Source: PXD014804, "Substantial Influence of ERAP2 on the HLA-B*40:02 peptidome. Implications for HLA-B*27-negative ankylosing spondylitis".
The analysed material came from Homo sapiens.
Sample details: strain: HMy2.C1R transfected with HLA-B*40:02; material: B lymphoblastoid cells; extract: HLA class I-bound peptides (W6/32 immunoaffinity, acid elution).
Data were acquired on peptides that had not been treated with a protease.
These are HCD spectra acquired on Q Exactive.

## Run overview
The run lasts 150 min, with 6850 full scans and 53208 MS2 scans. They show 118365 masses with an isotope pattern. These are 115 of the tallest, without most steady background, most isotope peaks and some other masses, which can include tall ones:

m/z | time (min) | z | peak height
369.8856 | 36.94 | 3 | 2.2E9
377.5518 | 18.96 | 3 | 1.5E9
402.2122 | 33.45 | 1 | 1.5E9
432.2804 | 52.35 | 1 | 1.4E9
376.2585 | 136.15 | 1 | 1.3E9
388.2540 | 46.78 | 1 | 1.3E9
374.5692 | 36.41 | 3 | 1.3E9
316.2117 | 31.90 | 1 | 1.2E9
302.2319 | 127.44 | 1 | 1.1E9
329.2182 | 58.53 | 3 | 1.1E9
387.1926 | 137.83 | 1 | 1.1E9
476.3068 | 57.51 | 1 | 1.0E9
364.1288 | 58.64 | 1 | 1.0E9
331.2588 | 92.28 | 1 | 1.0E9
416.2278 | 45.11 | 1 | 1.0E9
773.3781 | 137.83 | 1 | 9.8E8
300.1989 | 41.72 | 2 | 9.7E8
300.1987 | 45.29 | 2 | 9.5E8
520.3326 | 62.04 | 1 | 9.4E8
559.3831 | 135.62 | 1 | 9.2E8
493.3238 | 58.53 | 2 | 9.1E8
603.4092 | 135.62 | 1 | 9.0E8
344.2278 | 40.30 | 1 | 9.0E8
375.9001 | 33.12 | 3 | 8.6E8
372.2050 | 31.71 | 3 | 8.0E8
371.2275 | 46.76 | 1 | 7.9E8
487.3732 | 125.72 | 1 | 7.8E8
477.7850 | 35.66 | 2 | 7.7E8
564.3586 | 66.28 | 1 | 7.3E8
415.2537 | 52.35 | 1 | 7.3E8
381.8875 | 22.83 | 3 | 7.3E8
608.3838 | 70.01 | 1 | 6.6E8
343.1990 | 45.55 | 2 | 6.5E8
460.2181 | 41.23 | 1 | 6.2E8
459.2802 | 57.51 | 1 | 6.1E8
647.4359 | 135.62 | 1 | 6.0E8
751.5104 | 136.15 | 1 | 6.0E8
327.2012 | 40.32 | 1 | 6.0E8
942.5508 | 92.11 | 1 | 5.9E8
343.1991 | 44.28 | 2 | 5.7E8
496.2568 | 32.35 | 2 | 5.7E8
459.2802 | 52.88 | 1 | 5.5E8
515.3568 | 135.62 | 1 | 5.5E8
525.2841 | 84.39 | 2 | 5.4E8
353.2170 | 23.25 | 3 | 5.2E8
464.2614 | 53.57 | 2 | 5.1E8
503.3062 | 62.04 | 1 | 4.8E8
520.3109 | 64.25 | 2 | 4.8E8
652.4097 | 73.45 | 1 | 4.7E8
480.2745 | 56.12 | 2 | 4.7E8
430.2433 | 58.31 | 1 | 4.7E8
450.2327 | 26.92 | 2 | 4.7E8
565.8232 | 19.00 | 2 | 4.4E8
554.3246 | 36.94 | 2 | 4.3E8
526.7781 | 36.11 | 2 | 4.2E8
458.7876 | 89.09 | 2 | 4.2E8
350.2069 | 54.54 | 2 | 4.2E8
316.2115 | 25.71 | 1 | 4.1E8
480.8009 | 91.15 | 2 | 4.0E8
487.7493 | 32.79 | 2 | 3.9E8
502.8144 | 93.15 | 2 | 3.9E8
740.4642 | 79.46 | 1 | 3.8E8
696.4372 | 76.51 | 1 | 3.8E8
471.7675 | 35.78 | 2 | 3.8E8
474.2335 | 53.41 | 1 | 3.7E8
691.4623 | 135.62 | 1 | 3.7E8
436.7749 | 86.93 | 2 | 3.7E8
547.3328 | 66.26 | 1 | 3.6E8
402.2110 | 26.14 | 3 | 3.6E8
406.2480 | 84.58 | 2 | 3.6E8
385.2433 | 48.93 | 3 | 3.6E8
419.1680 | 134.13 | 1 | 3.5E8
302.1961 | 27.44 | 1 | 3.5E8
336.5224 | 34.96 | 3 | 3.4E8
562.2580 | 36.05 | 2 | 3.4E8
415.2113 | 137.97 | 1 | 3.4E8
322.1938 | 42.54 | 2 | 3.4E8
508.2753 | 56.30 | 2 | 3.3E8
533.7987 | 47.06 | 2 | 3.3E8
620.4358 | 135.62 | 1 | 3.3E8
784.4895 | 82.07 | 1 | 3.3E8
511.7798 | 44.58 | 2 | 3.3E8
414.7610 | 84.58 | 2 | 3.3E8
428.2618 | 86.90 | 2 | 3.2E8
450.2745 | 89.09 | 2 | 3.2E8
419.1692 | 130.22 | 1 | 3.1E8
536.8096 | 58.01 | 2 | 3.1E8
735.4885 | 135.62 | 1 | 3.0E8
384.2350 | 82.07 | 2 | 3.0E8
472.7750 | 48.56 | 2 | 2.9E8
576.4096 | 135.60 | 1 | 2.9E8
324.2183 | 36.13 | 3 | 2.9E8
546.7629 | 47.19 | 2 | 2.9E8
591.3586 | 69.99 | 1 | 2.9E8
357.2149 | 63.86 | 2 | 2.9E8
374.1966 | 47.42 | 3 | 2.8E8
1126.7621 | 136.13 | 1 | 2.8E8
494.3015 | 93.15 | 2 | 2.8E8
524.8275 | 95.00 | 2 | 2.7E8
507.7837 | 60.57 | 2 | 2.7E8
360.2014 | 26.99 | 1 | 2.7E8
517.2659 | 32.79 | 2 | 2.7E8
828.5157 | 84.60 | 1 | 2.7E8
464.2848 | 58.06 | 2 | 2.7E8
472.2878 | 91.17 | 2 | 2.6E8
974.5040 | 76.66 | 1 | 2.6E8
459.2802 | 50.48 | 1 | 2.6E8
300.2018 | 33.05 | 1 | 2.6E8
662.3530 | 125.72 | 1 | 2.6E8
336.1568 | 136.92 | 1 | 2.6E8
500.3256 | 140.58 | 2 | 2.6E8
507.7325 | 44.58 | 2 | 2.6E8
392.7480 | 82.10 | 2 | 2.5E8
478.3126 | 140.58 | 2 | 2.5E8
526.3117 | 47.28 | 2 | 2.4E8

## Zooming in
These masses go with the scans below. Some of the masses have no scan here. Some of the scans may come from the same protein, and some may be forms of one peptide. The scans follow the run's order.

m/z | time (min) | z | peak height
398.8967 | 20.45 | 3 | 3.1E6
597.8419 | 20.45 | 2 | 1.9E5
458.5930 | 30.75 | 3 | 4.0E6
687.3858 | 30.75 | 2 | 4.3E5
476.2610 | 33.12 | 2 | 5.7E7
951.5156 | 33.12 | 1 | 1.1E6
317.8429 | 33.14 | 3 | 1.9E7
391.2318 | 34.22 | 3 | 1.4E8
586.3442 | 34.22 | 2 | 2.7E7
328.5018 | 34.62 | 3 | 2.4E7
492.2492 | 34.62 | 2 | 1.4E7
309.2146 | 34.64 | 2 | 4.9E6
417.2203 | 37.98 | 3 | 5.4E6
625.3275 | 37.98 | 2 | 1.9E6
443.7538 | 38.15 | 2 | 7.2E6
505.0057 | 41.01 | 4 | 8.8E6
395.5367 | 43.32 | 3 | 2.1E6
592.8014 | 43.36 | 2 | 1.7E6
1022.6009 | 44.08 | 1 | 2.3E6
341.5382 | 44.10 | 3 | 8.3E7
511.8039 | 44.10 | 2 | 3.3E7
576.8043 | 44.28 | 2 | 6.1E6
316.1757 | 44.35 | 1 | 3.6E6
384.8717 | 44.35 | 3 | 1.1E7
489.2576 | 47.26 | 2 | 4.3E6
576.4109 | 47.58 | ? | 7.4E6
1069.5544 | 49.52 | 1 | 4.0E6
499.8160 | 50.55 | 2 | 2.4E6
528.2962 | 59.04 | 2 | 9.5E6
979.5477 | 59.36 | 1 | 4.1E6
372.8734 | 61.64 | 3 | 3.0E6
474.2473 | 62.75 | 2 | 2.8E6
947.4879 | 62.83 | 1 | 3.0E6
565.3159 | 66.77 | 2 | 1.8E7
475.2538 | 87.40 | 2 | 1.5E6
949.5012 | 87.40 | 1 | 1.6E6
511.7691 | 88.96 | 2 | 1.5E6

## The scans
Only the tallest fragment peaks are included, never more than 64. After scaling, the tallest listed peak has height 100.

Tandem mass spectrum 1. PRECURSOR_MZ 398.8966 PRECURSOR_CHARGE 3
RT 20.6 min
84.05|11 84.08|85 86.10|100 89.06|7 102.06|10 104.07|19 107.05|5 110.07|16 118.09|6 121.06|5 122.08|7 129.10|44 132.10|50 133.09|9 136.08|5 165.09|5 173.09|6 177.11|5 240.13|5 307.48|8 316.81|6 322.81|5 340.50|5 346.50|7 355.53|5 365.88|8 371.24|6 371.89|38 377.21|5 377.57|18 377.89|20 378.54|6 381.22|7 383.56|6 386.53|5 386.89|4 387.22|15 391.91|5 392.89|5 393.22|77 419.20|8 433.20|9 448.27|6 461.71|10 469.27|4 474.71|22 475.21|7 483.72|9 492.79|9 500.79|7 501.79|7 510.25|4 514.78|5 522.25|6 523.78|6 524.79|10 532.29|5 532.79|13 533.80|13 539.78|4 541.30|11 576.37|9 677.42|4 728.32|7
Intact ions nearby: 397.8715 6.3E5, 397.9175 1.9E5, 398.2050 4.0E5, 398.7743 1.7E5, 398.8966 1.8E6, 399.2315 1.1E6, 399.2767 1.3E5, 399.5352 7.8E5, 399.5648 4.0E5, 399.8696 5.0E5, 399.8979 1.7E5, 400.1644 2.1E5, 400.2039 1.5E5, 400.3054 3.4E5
Identified fragments:
- L/I immonium, 86.10
- K-NH3 immonium, 84.08
- parent-NH3 3+, 393.22
- y1, 132.10
- parent-CH4SO 3+, 377.57
- y9 2+, 533.80
- E-H2O immonium, 84.05
- y9-H2O 2+, 524.79
- E immonium, 102.06
- y5, 576.37
- b9-NH3 2+, 523.78
- y4, 448.27
- b2-H2O, 240.13
- b9 2+, 532.29
- parent-H2O 3+, 392.89
- b2-NH3 2+, 121.06
- y6, 677.42
- y8 2+, 469.27
Best hit: KEM[+15.9949]LTKKSTL
Probability: 99%
Not ruled out: none

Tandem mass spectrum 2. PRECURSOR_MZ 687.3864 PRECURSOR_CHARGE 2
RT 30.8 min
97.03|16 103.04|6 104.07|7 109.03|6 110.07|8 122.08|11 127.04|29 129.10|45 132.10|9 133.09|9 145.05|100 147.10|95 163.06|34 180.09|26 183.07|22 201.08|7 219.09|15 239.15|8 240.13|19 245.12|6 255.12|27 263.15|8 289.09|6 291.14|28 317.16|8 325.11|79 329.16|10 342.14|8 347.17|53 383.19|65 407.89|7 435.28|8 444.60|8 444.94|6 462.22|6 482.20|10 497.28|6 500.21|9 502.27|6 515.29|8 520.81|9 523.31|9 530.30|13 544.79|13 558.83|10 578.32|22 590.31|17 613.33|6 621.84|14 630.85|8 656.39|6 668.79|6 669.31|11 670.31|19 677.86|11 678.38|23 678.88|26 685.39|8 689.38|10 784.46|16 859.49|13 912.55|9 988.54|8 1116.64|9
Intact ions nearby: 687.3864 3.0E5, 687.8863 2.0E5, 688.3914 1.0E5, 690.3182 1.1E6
Identified fragments:
- parent-NH3 2+, 678.88
- parent-H2O 2+, 678.38
- b10 2+, 578.32
- b2-H2O, 240.13
- y5, 590.31
- b7, 784.46
- b11 2+, 621.84
- y8, 859.49
- y10 2+, 558.83
- y6, 689.38
- b9 2+, 520.81
- y10, 1116.64
- y1, 132.10
- b8, 912.55
- b6, 685.39
- y9, 988.54
- b4-H2O, 497.28
- y4, 462.22
- b11-NH3 2+, 613.33
Best hit: KEKEGIVKQDSL
Probability: 99%
Not ruled out: none

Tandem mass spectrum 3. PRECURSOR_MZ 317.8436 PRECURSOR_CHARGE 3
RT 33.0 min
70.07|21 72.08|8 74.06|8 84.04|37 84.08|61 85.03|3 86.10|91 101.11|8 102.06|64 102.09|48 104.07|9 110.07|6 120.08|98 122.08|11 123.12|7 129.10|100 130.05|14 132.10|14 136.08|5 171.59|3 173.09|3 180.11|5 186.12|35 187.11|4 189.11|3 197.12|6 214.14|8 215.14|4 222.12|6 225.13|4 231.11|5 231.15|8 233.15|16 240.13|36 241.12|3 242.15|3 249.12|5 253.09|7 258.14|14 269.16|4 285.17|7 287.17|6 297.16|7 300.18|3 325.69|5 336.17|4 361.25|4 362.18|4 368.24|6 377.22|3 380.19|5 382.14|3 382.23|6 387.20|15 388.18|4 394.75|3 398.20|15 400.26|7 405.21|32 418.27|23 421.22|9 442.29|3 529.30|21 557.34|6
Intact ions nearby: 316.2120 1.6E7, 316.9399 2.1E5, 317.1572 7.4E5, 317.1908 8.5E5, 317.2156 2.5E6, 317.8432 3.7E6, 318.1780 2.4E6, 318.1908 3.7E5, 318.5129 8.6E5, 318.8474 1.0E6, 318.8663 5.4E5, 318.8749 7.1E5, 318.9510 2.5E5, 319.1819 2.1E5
Identified fragments:
- F immonium, 120.08
- L/I immonium, 86.10
- E immonium, 102.06
- K-NH3 immonium, 84.08
- E-H2O immonium, 84.04
- b2-H2O, 240.13
- b3, 405.21
- y4, 418.27
- y5-H2O, 529.30
- y2, 233.15
- b3-H2O, 387.20
- b2, 258.14
- y1, 132.10
- a1, 101.11
- T immonium, 74.06
- y4-H2O, 400.26
- GKT internal, 287.17
- y3, 361.25
- y2-H2O, 215.14
- b3-NH3, 388.18
- GKT-H2O internal, 269.16
- a3, 377.22
- b2-NH3, 241.12
Best hit: KEFEGKTL
Probability: 99%
Not ruled out: none

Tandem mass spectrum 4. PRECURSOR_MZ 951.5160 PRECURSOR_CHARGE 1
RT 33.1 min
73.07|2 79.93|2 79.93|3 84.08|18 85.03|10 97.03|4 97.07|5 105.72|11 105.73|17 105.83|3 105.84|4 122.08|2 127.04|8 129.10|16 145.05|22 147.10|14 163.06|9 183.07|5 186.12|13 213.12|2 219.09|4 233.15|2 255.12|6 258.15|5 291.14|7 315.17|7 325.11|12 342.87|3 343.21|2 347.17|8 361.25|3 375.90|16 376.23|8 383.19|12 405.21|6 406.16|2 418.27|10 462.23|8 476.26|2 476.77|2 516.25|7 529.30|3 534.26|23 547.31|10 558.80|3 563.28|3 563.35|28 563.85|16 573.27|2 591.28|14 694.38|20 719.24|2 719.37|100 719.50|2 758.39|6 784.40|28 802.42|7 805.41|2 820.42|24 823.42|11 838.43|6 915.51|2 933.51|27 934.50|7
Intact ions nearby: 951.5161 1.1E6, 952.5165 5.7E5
The same neutral mass as scan 3, in a different charge state and at about the same time. Recurring here: scan 3's b2, b3, y2, y3 and y4.
Identified fragments:
- b6, 719.37
- parent-H2O, 933.51
- b7, 820.42
- b4, 534.26
- y6, 694.38
- K-NH3 immonium, 84.08
- b5, 591.28
- GK internal, 186.12
- y7, 823.42
- y4, 418.27
- y5, 547.31
- FEGK internal, 462.23
- EGK internal, 315.17
- parent-NH3, 934.50
- b7-H2O, 802.42
- b4-H2O, 516.25
- b3, 405.21
- b2, 258.15
- a5, 563.28
- y3, 361.25
- y5-H2O, 529.30
- b5-H2O, 573.27
- y7-H2O, 805.41
- y2, 233.15
- EFE internal, 406.16
Best hit: KEFEGKTL
Probability: 99%
Not ruled out: none

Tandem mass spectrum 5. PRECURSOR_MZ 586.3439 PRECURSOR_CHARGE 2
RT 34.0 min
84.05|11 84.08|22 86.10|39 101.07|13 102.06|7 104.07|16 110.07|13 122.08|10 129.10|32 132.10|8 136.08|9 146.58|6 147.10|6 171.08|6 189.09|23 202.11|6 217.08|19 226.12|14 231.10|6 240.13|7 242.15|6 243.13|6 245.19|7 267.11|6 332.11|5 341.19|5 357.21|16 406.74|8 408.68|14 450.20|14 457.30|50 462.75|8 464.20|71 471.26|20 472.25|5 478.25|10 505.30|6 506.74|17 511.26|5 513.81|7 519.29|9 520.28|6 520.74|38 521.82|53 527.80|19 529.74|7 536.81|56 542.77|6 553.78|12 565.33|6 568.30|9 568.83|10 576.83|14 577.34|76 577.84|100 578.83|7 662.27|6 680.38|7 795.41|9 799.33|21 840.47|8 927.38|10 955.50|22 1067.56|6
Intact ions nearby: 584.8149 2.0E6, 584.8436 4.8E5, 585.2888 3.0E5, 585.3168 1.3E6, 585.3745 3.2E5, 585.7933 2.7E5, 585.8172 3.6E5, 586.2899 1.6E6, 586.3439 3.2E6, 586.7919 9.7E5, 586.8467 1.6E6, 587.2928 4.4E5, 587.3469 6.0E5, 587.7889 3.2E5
Identified fragments:
- parent-H2O 2+, 577.34
- y8 2+, 521.82
- y7 2+, 457.30
- L/I immonium, 86.10
- K-NH3 immonium, 84.08
- b7 2+, 471.26
- b8 2+, 527.80
- E-H2O immonium, 84.05
- b8-NH3 2+, 519.29
- b7-NH3 2+, 462.75
- b6 2+, 406.74
- a1, 102.06
- a2, 231.10
Best hit: EERRIKEIV
Probability: 95%
Not ruled out: none

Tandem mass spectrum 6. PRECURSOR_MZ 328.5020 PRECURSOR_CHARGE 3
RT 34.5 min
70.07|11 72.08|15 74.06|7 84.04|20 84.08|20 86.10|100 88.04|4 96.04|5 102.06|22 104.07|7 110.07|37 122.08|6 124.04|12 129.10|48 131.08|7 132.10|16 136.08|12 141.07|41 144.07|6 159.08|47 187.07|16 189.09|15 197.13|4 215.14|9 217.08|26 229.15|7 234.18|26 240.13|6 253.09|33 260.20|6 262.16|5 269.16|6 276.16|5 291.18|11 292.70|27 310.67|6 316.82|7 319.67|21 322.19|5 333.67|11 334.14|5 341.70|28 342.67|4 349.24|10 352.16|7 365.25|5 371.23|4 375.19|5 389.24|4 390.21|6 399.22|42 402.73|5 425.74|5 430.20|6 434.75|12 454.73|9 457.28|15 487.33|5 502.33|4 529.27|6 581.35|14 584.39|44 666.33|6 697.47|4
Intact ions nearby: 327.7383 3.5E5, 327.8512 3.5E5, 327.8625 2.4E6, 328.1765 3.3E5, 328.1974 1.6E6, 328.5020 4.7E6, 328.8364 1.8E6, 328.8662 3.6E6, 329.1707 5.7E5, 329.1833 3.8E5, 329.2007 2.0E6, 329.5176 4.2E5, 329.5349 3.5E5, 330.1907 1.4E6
Identified fragments:
- L/I immonium, 86.10
- a2, 159.08
- y7 2+, 399.22
- H immonium, 110.07
- y6 2+, 341.70
- E immonium, 102.06
- E-H2O immonium, 84.04
- y1, 132.10
- b2, 187.07
- V immonium, 72.08
- y5, 581.35
- y5 2+, 291.18
- y8-H2O 2+, 454.73
- T immonium, 74.06
- y2, 269.16
- y7-H2O 2+, 390.21
- DTGR internal, 430.20
- D immonium, 88.04
Best hit: GEDTGRVHL
Probability: 99%
Not ruled out: none

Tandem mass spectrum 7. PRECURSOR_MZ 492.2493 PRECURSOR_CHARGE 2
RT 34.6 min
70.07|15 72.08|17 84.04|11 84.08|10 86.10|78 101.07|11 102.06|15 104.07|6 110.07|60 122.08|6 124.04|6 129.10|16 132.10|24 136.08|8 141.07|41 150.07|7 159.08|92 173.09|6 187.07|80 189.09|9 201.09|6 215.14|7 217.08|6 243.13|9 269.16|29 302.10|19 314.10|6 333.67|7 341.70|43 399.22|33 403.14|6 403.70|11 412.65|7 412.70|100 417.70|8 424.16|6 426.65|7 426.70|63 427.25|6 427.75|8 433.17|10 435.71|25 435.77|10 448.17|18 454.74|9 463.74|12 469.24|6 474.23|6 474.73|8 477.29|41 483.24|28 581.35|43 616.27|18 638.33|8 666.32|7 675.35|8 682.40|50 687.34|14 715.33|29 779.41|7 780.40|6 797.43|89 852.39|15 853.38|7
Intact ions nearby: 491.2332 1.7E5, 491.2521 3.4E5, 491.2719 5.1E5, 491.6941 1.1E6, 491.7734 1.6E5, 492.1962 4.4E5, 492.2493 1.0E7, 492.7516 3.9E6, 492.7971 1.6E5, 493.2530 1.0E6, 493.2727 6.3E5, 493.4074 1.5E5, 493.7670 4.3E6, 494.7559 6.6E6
Same neutral mass as scan 6, in a different charge state and at about the same time. Recurring here: that scan's b2, y1, y2, y5, y6 2+ and y7 2+.
Identified fragments:
- a2, 159.08
- y7, 797.43
- b2, 187.07
- L/I immonium, 86.10
- b8 2+, 426.70
- H immonium, 110.07
- y6, 682.40
- y6 2+, 341.70
- y5, 581.35
- y7 2+, 399.22
- y2, 269.16
- b7, 715.33
- parent-H2O 2+, 483.24
- y1, 132.10
- b3, 302.10
- b6, 616.27
- V immonium, 72.08
- E immonium, 102.06
- b8, 852.39
- a7, 687.34
- y8 2+, 463.74
- E-H2O immonium, 84.04
- DT-CO internal, 189.09
- b8-H2O 2+, 417.70
- y7-H2O, 779.41
- y7-NH3, 780.40
- b4, 403.14
- DT internal, 217.08
Best hit: GEDTGRVHL
Probability: 99%
Not ruled out: none

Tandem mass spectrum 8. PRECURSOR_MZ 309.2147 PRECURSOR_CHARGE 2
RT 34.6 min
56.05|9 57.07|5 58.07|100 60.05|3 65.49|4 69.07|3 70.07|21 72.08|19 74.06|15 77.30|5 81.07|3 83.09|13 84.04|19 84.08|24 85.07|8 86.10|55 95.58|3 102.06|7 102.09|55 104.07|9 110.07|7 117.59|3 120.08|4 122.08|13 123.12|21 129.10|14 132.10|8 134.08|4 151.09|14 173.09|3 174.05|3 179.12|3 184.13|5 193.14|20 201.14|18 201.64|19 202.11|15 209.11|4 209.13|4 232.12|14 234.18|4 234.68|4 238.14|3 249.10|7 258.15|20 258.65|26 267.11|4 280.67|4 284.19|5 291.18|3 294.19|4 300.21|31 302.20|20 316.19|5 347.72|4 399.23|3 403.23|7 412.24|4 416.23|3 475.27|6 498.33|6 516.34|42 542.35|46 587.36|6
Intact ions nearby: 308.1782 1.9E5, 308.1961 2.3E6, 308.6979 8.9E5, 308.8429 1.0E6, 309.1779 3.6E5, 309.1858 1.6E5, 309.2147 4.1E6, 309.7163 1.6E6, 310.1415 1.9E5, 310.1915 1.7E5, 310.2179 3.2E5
Identified fragments: no assignments
Best hit: no reliable match

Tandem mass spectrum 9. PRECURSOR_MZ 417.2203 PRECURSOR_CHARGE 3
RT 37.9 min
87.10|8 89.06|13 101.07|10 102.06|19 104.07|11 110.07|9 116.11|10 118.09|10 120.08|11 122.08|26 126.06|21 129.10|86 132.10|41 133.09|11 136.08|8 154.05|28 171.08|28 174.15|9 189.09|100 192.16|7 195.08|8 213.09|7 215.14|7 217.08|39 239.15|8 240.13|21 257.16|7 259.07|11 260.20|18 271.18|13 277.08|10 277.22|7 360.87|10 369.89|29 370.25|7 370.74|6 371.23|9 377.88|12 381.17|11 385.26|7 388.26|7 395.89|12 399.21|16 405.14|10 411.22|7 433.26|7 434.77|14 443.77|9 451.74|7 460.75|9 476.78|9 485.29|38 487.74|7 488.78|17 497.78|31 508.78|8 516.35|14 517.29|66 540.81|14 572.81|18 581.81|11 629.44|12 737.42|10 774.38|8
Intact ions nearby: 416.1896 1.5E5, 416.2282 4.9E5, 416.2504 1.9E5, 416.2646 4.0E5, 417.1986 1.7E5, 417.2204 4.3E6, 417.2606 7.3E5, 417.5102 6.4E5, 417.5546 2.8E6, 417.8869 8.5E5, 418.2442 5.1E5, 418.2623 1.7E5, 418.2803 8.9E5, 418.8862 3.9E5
Identified fragments:
- a2, 189.09
- y8 2+, 517.29
- y1, 132.10
- b2, 217.08
- y8-CH4SO 2+, 485.29
- E immonium, 102.06
- y9-H2O 2+, 572.81
- y2, 260.20
- y4, 516.35
- y7-H2O 2+, 434.77
- parent-CH4SO 3+, 395.89
- y5, 629.44
- y9 2+, 581.81
- Q immonium, 101.07
- M[+15.9949]EQ internal, 405.14
- y3-NH3, 371.23
- y7 2+, 443.77
- y8-NH3 2+, 508.78
- y3-H2O, 370.25
- y3, 388.26
- KQK internal, 385.26
- y6-NH3 2+, 370.74
Best hit: SEM[+15.9949]EQLKQKL
Probability: 95%
Not ruled out: none

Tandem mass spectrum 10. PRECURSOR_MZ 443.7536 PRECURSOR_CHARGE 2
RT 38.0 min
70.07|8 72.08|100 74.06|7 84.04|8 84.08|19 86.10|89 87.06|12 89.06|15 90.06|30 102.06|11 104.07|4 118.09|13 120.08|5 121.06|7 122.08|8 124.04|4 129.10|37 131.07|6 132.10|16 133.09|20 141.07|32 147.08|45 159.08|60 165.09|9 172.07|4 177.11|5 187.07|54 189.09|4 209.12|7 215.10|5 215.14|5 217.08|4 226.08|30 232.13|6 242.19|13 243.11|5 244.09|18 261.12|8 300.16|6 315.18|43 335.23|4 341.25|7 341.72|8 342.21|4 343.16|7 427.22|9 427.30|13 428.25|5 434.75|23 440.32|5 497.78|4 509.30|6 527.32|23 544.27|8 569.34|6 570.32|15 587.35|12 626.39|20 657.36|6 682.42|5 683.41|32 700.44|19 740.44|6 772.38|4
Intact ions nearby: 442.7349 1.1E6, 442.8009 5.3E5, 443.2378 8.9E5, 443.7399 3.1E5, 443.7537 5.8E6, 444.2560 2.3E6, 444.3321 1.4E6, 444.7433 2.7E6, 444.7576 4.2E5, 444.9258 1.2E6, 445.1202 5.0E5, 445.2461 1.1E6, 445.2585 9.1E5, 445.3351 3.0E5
Identified fragments:
- V immonium, 72.08
- L/I immonium, 86.10
- a2, 159.08
- b2, 187.07
- y2, 147.08
- y7-NH3, 683.41
- y1, 90.06
- parent-H2O 2+, 434.75
- b5, 527.32
- b6, 626.39
- K-NH3 immonium, 84.08
- y7, 700.44
- y3-NH3, 244.09
- y6-NH3, 570.32
- LK internal, 242.19
- y6, 587.35
- N immonium, 87.06
- E immonium, 102.06
- E-H2O immonium, 84.04
- y3, 261.12
- LKV internal, 341.25
- y4-NH3, 343.16
- b3, 300.16
- b5-H2O, 509.30
- b7, 740.44
- LKVV internal, 440.32
- y3-H2O, 243.11
- b4, 428.25
- NG internal, 172.07
Best hit: GELKVVNGA
Probability: 99%
Not ruled out: none

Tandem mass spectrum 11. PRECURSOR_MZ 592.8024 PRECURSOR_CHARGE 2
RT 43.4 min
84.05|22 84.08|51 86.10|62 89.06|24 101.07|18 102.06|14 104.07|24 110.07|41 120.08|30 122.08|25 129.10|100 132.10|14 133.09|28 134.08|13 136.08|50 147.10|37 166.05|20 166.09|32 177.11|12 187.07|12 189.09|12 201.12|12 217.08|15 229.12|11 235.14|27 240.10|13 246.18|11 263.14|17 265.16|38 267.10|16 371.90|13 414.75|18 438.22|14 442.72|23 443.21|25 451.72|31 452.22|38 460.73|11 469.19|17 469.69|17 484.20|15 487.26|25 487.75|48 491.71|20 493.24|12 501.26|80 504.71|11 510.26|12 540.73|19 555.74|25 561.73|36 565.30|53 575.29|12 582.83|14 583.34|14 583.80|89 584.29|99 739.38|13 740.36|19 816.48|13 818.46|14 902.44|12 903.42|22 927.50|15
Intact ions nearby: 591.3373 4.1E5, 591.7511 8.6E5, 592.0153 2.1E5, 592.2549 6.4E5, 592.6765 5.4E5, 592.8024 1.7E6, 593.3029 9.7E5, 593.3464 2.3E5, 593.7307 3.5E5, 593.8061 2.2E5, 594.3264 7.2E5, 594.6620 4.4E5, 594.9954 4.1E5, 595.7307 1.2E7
Identified fragments:
- parent-NH3 2+, 584.29
- parent-H2O 2+, 583.80
- b8-H2O 2+, 501.26
- K-NH3 immonium, 84.08
- Y immonium, 136.08
- y2, 265.16
- b7-NH3 2+, 452.22
- y1, 166.09
- b7-H2O 2+, 451.72
- F immonium, 120.08
- b7-NH3, 903.42
- E-H2O immonium, 84.05
- b6-NH3, 740.36
- a1, 101.07
- y7, 927.50
- b4-NH3, 484.20
- E immonium, 102.06
- b2-H2O, 240.10
- b6-H2O, 739.38
- b7-H2O, 902.44
- b8 2+, 510.26
- b7 2+, 460.73
Best hit: QEKDQKYVF
Probability: 90%
Not ruled out: none

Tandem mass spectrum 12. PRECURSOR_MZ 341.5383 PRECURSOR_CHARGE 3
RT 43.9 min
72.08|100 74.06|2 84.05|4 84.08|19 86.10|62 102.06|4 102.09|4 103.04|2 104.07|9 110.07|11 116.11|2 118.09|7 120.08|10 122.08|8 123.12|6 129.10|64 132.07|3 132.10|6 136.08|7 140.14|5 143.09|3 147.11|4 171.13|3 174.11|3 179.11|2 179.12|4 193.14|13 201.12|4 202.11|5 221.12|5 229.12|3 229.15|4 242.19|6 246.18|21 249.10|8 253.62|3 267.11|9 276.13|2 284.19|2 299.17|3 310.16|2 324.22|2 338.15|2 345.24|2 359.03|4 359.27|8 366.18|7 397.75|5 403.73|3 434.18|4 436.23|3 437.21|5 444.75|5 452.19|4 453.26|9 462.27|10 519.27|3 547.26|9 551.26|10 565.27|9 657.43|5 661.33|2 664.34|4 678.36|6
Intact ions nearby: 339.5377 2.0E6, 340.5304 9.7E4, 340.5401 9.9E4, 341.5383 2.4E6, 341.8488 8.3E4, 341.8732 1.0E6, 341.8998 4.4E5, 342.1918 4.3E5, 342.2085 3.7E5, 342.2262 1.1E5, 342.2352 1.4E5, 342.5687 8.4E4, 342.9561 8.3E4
Identified fragments:
- V immonium, 72.08
- L/I immonium, 86.10
- y2, 246.18
- K-NH3 immonium, 84.08
- H immonium, 110.07
- y8 2+, 462.27
- b5, 551.26
- b8 2+, 453.26
- EH internal, 267.11
- y3, 359.27
- EH-H2O internal, 249.10
- b3, 366.18
- y1, 118.09
- IK internal, 242.19
- b8-NH3 2+, 444.75
- y6, 657.43
- b4, 437.21
- y7 2+, 397.75
- E-H2O immonium, 84.05
- a2, 201.12
- E immonium, 102.06
- EHAN internal, 452.19
- y2-NH3, 229.15
- b6, 664.34
- b2, 229.12
- ANI internal, 299.17
- HANI internal, 436.23
- EHA internal, 338.15
- b5 2+, 276.13
Best hit: VEHANIIKV
Probability: 99%
Not ruled out: none

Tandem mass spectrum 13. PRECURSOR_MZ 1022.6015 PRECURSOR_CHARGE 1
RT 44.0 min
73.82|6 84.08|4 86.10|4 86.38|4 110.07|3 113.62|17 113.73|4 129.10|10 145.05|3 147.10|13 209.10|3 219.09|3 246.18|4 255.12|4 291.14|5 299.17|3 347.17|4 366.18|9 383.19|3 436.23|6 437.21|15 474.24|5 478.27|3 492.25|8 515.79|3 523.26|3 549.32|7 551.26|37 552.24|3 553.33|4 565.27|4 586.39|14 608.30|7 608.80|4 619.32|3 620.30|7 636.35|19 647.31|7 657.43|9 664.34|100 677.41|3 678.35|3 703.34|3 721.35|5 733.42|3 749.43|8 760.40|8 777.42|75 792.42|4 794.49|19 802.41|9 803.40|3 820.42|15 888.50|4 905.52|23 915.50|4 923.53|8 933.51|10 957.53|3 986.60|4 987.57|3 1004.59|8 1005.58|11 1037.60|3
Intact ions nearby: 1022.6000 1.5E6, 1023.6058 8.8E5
The same neutral mass as scan 12, in a different charge state and at about the same time. Recurring here: that scan's b3, b4, b5, b6, y2 and y6.
Identified fragments:
- b6, 664.34
- b7, 777.42
- b5, 551.26
- b8, 905.52
- a6, 636.35
- y7, 794.49
- b4, 437.21
- y5, 586.39
- parent-NH3, 1005.58
- y6, 657.43
- b3, 366.18
- y8, 923.53
- a7, 749.43
- b7-NH3, 760.40
- parent-H2O, 1004.59
- b6-NH3, 647.31
- HANI internal, 436.23
- b8-NH3, 888.50
- K-NH3 immonium, 84.08
- y2, 246.18
- L/I immonium, 86.10
- H immonium, 110.07
- a5, 523.26
- ANI internal, 299.17
Best hit: VEHANIIKV
Probability: 99%
Not ruled out: none

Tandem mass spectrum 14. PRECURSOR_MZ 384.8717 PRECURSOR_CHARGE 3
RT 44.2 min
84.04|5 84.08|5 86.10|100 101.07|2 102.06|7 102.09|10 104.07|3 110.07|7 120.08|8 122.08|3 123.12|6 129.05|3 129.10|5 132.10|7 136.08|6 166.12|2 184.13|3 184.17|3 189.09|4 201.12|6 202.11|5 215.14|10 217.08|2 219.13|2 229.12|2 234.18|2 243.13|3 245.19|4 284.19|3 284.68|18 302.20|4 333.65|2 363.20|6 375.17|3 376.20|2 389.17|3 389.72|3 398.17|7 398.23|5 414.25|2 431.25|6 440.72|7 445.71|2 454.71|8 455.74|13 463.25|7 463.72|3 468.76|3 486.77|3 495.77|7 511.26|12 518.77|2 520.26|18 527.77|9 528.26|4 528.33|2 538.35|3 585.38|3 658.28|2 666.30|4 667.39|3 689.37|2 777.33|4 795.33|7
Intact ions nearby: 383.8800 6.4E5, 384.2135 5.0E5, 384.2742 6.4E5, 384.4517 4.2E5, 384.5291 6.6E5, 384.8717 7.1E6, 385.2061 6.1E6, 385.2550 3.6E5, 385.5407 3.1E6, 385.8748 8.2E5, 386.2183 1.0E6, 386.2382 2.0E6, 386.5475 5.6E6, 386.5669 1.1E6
Identified fragments:
- L/I immonium, 86.10
- y8 2+, 520.26
- y7 2+, 455.74
- b8 2+, 511.26
- a2, 215.14
- b7 2+, 454.71
- E immonium, 102.06
- H immonium, 110.07
- y1, 132.10
- E-H2O immonium, 84.04
- y6 2+, 398.23
- y2, 245.19
- y6-NH3 2+, 389.72
- b2, 243.13
- y5, 667.39
- y4, 538.35
- Q immonium, 101.07
- b7-H2O 2+, 445.71
Best hit: LEDQERHLL
Probability: 99%
Not ruled out: none

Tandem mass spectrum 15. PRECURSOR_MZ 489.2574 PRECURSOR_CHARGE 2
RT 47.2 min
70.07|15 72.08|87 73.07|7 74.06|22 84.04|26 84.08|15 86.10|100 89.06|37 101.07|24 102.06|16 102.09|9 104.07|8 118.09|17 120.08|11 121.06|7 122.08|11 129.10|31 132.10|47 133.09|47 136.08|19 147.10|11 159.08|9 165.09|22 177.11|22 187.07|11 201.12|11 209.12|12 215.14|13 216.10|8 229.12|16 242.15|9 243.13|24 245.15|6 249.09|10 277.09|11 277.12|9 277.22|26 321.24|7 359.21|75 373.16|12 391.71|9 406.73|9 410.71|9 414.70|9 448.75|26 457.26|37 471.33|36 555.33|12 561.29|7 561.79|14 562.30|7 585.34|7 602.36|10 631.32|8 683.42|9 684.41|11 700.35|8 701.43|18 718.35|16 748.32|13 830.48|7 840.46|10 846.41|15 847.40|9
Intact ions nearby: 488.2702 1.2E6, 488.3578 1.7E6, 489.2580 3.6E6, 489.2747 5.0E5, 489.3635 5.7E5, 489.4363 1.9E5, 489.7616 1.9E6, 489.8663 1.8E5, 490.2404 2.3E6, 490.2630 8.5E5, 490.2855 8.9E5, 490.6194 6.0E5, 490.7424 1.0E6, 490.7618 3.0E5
Identified fragments:
- L/I immonium, 86.10
- V immonium, 72.08
- y1, 132.10
- parent-CH4SO 2+, 457.26
- E-H2O immonium, 84.04
- Q immonium, 101.07
- y2-NH3, 243.13
- y6, 701.43
- E immonium, 102.06
- b6, 718.35
- b7, 846.41
- y6-NH3, 684.41
- b2, 277.09
- a2, 249.09
- y5, 602.36
- b7-H2O 2+, 414.70
- y2-H2O, 242.15
- y7-H2O 2+, 406.73
- y6-H2O, 683.42
- b5, 631.32
- b6-H2O, 700.35
- y5-NH3, 585.34
- y7, 830.48
Best hit: M[+15.9949]EVRVSQL
Probability: 99%
Not ruled out: none

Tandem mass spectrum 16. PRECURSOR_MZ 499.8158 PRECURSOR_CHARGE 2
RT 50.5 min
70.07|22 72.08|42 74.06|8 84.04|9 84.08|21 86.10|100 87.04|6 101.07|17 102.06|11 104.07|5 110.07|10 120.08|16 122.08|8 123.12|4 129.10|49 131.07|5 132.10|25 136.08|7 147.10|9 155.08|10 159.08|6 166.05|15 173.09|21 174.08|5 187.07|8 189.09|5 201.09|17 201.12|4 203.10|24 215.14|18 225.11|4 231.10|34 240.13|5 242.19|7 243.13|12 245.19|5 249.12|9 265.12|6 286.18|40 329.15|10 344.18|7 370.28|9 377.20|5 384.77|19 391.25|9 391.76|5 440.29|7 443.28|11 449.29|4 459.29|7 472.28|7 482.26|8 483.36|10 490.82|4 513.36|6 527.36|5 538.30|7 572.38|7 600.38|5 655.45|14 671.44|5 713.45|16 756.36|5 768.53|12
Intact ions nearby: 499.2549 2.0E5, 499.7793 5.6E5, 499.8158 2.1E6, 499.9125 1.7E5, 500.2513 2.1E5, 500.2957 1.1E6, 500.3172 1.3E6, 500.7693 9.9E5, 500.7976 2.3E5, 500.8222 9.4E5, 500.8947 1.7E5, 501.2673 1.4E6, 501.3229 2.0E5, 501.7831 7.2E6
Identified fragments:
- L/I immonium, 86.10
- y3, 286.18
- b2, 231.10
- y1, 132.10
- a2, 203.10
- P immonium, 70.07
- K-NH3 immonium, 84.08
- y7 2+, 384.77
- EI-CO internal, 215.14
- b6, 713.45
- y6, 655.45
- y7, 768.53
- EI internal, 243.13
- E immonium, 102.06
- IKKI internal, 483.36
- PG internal, 155.08
- IKK internal, 370.28
- E-H2O immonium, 84.04
- a1, 74.06
- a5, 572.38
- IK internal, 242.19
- y8-H2O 2+, 440.29
- b4, 472.28
- b3, 344.18
- b5, 600.38
- y5, 527.36
- y8 2+, 449.29
Best hit: TEIKKIPGI
Probability: 99%
Not ruled out: none

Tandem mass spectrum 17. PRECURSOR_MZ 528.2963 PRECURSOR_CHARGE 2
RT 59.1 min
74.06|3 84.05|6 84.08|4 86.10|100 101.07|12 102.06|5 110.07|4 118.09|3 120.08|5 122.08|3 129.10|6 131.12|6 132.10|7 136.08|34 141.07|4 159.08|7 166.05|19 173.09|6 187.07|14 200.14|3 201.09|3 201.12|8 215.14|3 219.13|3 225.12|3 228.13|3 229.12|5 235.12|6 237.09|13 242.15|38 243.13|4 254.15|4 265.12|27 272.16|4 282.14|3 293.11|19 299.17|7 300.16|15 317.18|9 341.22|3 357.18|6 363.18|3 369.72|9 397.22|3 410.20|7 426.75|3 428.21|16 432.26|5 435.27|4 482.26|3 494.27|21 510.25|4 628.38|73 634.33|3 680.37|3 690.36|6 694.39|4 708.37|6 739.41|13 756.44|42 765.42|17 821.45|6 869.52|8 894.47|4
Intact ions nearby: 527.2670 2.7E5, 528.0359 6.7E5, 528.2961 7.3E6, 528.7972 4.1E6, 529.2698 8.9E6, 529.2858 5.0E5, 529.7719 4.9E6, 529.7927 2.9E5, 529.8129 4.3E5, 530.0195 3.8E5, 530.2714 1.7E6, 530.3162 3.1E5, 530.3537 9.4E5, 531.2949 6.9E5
Identified fragments:
- L/I immonium, 86.10
- y6, 628.38
- y7, 756.44
- LQ internal, 242.15
- b4, 428.21
- b3, 300.16
- b2, 187.07
- y7-NH3, 739.41
- Q immonium, 101.07
- y7-H2O 2+, 369.72
- DL-CO internal, 201.12
- y8, 869.52
- y1, 132.10
- b4-H2O, 410.20
- a2, 159.08
- Q-NH3 immonium, 84.05
- DLQ internal, 357.18
- DL internal, 229.12
- y4, 432.26
- a3, 272.16
- y8 2+, 435.27
- b5-NH3, 510.25
- QV internal, 228.13
- QV-CO internal, 200.14
- b3-H2O, 282.14
- y8-NH3 2+, 426.75
Best hit: ADLQVPRSGL
Probability: 98%
Not ruled out: none
Likely co-fragmented peptide: YEASLPHQI/2 at m/z 529.27, with b2 293.11, y3 397.22, y4 494.27, y6 694.39, y7 765.42, y8 894.47

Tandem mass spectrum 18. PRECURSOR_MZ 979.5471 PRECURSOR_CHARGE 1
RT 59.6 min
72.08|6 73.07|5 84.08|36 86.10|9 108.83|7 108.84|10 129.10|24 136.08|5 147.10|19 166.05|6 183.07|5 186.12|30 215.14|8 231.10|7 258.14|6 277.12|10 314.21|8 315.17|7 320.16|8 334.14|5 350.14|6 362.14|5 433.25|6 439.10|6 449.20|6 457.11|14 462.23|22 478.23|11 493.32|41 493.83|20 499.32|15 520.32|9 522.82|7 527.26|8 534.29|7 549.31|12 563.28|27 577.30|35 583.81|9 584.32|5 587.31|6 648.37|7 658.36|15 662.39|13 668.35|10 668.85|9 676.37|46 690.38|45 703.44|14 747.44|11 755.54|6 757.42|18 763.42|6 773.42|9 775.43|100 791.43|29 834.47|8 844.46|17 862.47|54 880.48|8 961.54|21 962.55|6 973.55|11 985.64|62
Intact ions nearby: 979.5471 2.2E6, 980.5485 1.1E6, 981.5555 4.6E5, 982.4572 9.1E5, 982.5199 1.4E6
Identified fragments:
- b7, 775.43
- b8, 862.47
- b6, 676.37
- K-NH3 immonium, 84.08
- b5, 563.28
- b4, 462.23
- parent-H2O, 961.54
- b7-H2O, 757.42
- b8-H2O, 844.46
- b6-H2O, 658.36
- y7, 703.44
- a7, 747.44
- b2, 277.12
- L/I immonium, 86.10
- TLV internal, 314.21
- a8, 834.47
- a6, 648.37
- EGK internal, 315.17
- V immonium, 72.08
- b3, 334.14
Best hit: FEGKTLVSV
Probability: 99%
Not ruled out: none

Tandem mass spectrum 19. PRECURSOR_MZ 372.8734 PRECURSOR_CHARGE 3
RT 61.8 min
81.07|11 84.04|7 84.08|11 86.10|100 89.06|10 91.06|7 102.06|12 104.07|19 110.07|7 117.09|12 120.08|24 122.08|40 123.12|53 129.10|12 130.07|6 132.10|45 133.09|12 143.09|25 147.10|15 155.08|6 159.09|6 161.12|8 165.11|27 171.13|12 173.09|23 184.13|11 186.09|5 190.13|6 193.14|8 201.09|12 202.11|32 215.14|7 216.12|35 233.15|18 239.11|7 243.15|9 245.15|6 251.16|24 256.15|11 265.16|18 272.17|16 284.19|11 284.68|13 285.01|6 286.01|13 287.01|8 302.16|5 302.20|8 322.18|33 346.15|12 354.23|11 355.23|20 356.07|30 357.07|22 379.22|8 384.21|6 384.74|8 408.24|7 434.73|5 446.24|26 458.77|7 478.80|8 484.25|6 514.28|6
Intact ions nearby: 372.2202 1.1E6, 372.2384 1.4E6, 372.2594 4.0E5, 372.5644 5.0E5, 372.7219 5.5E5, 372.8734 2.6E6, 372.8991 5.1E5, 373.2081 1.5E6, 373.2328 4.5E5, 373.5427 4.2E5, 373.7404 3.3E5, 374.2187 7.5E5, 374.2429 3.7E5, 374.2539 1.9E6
Identified fragments:
- L/I immonium, 86.10
- y1, 132.10
- F immonium, 120.08
- a2, 173.09
- y2, 233.15
- b2, 201.09
- E immonium, 102.06
- K-NH3 immonium, 84.08
- E-H2O immonium, 84.04
- y8 2+, 458.77
- y7 2+, 408.24
- H immonium, 110.07
- y2-H2O, 215.14
- y9-H2O 2+, 514.28
- b9-H2O 2+, 484.25
Best hit: AETHIKGFTL
Probability: 90%
Not ruled out: none

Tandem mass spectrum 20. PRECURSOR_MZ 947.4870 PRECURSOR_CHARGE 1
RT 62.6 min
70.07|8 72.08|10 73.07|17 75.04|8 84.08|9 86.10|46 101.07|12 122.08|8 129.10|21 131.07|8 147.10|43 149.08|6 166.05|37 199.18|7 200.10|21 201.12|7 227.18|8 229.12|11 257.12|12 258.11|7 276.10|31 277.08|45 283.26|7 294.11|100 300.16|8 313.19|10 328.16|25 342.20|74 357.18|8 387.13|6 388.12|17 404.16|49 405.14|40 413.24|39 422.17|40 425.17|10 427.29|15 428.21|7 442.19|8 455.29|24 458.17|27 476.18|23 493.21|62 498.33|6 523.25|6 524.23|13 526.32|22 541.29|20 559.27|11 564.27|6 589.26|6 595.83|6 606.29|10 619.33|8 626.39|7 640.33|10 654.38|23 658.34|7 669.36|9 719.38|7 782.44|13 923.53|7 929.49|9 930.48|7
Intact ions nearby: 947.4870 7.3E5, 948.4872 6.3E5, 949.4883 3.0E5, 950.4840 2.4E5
Identified fragments:
- y2, 294.11
- b3, 342.20
- y4, 493.21
- y3-H2O, 404.16
- L/I immonium, 86.10
- y3, 422.17
- DLIA internal, 413.24
- y1, 166.05
- y2-H2O, 276.10
- AQQ internal, 328.16
- b4, 455.29
- y4-NH3, 476.18
- b6, 654.38
- b5, 526.32
- AQ internal, 200.10
- a4, 427.29
- b7, 782.44
- Q immonium, 101.07
- QQ internal, 257.12
- b2, 229.12
- y5, 606.29
- IAQ internal, 313.19
- LI internal, 227.18
- LI-CO internal, 199.18
- a6, 626.39
- a2, 201.12
- y6, 719.38
- a5, 498.33
- y5-NH3, 589.26
Best hit: LDLIAQQM[+15.9949]
Probability: 99%
Not ruled out: none

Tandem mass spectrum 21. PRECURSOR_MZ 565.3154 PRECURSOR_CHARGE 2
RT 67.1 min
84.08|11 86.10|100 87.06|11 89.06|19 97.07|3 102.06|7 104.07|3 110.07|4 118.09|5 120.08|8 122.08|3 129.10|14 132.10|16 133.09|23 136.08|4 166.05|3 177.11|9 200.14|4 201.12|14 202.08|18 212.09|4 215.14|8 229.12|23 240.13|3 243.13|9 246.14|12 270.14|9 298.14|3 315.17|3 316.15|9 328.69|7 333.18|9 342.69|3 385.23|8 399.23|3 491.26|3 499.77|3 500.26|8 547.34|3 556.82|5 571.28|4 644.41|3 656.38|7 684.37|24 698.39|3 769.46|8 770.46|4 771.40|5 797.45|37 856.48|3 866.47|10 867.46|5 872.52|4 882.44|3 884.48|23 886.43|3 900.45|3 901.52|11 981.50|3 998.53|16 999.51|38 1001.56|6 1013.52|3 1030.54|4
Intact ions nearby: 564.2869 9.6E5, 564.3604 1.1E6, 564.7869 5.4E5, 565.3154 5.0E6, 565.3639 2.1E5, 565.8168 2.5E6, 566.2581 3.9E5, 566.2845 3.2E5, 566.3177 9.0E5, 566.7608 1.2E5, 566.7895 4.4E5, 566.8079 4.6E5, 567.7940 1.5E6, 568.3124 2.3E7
Identified fragments:
- L/I immonium, 86.10
- b7, 797.45
- b6, 684.37
- b2, 229.12
- b8, 884.48
- SN internal, 202.08
- b9, 998.53
- y1, 132.10
- a2, 201.12
- y2, 246.14
- N immonium, 87.06
- y8, 901.52
- b8-H2O, 866.47
- y3, 333.18
- EI internal, 243.13
- y3-NH3, 316.15
- EI-CO internal, 215.14
- a6, 656.38
- E immonium, 102.06
- b8-NH3, 867.46
- y9, 1030.54
- b5, 571.28
- b6 2+, 342.69
- b7 2+, 399.23
- b9-NH3, 981.50
- b9 2+, 499.77
- a8, 856.48
- y3-H2O, 315.17
- y9-NH3, 1013.52
- b9-NH3 2+, 491.26
Best hit: VEGREIISNL
Probability: 99%
Not ruled out: none

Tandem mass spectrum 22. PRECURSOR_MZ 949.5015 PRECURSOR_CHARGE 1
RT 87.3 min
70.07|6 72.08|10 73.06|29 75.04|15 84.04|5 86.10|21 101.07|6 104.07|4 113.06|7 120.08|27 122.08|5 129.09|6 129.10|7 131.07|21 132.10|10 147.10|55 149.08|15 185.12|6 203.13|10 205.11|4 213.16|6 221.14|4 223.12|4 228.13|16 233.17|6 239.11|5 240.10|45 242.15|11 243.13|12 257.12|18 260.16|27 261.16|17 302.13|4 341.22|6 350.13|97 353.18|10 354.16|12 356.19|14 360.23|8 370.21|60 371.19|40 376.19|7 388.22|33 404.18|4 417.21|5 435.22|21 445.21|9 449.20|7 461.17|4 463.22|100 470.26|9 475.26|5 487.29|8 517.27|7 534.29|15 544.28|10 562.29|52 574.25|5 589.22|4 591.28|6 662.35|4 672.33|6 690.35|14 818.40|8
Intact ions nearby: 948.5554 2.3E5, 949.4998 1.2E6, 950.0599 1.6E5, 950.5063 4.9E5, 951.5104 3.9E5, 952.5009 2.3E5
Identified fragments:
- b4, 463.22
- b3, 350.13
- y3-H2O, 370.21
- b5, 562.29
- y3, 388.22
- F immonium, 120.08
- y2, 260.16
- L/I immonium, 86.10
- a4, 435.22
- QQ internal, 257.12
- FL internal, 261.16
- VQ internal, 228.13
- a5, 534.29
- b6, 690.35
- VQQ internal, 356.19
- y2-H2O, 242.15
- y1, 132.10
- b5-H2O, 544.28
- V immonium, 72.08
- b4-H2O, 445.21
- y4-NH3, 470.26
- b7, 818.40
- y4, 487.29
- FLV internal, 360.23
- DFL internal, 376.19
- LVQ internal, 341.22
- Q immonium, 101.07
- b6-H2O, 672.33
- FL-CO internal, 233.17
- LV internal, 213.16
- DFLV internal, 475.26
- Q-NH3 immonium, 84.04
- a6, 662.35
Best hit: SDFLVQQL
Probability: 99%
Not ruled out: none

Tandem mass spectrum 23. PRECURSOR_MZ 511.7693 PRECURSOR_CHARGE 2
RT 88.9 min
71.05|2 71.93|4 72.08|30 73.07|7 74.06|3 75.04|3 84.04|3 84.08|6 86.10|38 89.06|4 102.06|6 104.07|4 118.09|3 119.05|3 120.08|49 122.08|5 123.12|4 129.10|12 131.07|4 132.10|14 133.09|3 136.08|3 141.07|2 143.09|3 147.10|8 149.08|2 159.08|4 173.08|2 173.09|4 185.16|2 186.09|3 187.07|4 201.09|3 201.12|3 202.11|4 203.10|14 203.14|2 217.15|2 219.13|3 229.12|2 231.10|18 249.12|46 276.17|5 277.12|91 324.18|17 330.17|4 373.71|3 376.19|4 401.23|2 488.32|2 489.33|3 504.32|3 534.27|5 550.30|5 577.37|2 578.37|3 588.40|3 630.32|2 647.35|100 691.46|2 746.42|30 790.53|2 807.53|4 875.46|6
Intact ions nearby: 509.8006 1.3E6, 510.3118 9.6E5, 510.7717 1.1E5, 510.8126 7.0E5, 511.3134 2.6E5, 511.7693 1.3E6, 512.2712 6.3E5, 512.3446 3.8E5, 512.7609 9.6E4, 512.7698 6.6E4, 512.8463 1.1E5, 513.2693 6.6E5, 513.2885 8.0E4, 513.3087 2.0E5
Identified fragments:
- y5, 647.35
- b2, 277.12
- F immonium, 120.08
- a2, 249.12
- L/I immonium, 86.10
- V immonium, 72.08
- y6, 746.42
- y5 2+, 324.18
- y1, 132.10
- E immonium, 102.06
- y7, 875.46
- y4, 550.30
- b3, 376.19
- E-H2O immonium, 84.04
- y6 2+, 373.71
- y5-NH3, 630.32
- y2-H2O, 229.12
- PFR internal, 401.23
Best hit: FEVPFRDL
Probability: 90%
Not ruled out: none

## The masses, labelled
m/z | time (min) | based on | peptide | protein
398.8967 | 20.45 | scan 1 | KEM[+15.9949]LTKKSTL | SF3A3
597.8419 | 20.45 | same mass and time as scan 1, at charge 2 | KEM[+15.9949]LTKKSTL | SF3A3
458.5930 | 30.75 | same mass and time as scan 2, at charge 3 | KEKEGIVKQDSL | SUPT16H
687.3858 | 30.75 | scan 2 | KEKEGIVKQDSL | SUPT16H
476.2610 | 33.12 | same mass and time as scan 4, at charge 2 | KEFEGKTL | HSP90AA1 (or a close relative)
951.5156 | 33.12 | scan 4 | KEFEGKTL | HSP90AA1 (or a close relative)
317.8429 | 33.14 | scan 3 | KEFEGKTL | HSP90AA1 (or a close relative)
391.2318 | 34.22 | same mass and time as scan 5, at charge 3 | EERRIKEIV | HSP90AA1 (or a close relative)
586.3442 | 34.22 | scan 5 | EERRIKEIV | HSP90AA1 (or a close relative)
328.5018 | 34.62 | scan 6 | GEDTGRVHL | SH3D19
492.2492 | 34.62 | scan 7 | GEDTGRVHL | SH3D19
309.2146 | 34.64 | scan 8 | no label | -
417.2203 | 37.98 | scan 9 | SEM[+15.9949]EQLKQKL | SHCBP1
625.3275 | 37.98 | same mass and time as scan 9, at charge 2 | SEM[+15.9949]EQLKQKL | SHCBP1
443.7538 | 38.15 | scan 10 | GELKVVNGA | SF3B1
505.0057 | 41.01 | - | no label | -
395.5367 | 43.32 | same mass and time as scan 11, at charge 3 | QEKDQKYVF | ARHGEF18
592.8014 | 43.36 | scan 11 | QEKDQKYVF | ARHGEF18
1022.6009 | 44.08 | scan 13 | VEHANIIKV | PASK
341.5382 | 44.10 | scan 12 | VEHANIIKV | PASK
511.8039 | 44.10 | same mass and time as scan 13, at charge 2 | VEHANIIKV | PASK
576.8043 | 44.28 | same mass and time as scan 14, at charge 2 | LEDQERHLL | SF3B1
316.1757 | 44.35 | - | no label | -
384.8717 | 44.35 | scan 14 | LEDQERHLL | SF3B1
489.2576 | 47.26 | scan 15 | M[+15.9949]EVRVSQL | CBFB
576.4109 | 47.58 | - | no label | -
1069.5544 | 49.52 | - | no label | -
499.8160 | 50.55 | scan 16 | TEIKKIPGI | GMPS
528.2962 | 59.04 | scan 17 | ADLQVPRSGL | KEAP1
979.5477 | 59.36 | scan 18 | FEGKTLVSV | HSP90AA1 (or a close relative)
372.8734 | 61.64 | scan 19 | AETHIKGFTL | LRPPRC
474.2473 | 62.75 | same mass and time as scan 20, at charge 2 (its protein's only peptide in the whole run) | LDLIAQQM[+15.9949] | ATP6V1E1 (rests on one peptide)
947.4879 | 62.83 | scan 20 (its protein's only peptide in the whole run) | LDLIAQQM[+15.9949] | ATP6V1E1 (rests on one peptide)
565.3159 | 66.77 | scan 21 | VEGREIISNL | SF3B1
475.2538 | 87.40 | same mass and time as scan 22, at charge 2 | SDFLVQQL | KEAP1
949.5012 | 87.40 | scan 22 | SDFLVQQL | KEAP1
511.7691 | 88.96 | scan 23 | FEVPFRDL | SUPT16H

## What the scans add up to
- Scans 2 and 23: 2 peptides of FACT complex subunit SPT16 (SUPT16H, Q9Y5B9). These scans cover residues 640-651 and 797-804 of its 1047 residues.
- Scans 3, 4, 5 and 18: 3 peptides of Heat shock protein HSP 90-alpha (HSP90AA1, P07900). These scans cover residues 199-207 and 534-544 of its 732 residues. Each could also come from a close relative.
- Scans 10, 14 and 21: 3 peptides of Splicing factor 3B subunit 1 (SF3B1, O75533). These scans cover residues 179-187, 544-552 and 591-600 of its 1304 residues.
- Scans 17 and 22: 2 peptides of Kelch-like ECH-associated protein 1 (KEAP1, Q14145). These scans cover residues 172-179 and 356-365 of its 624 residues.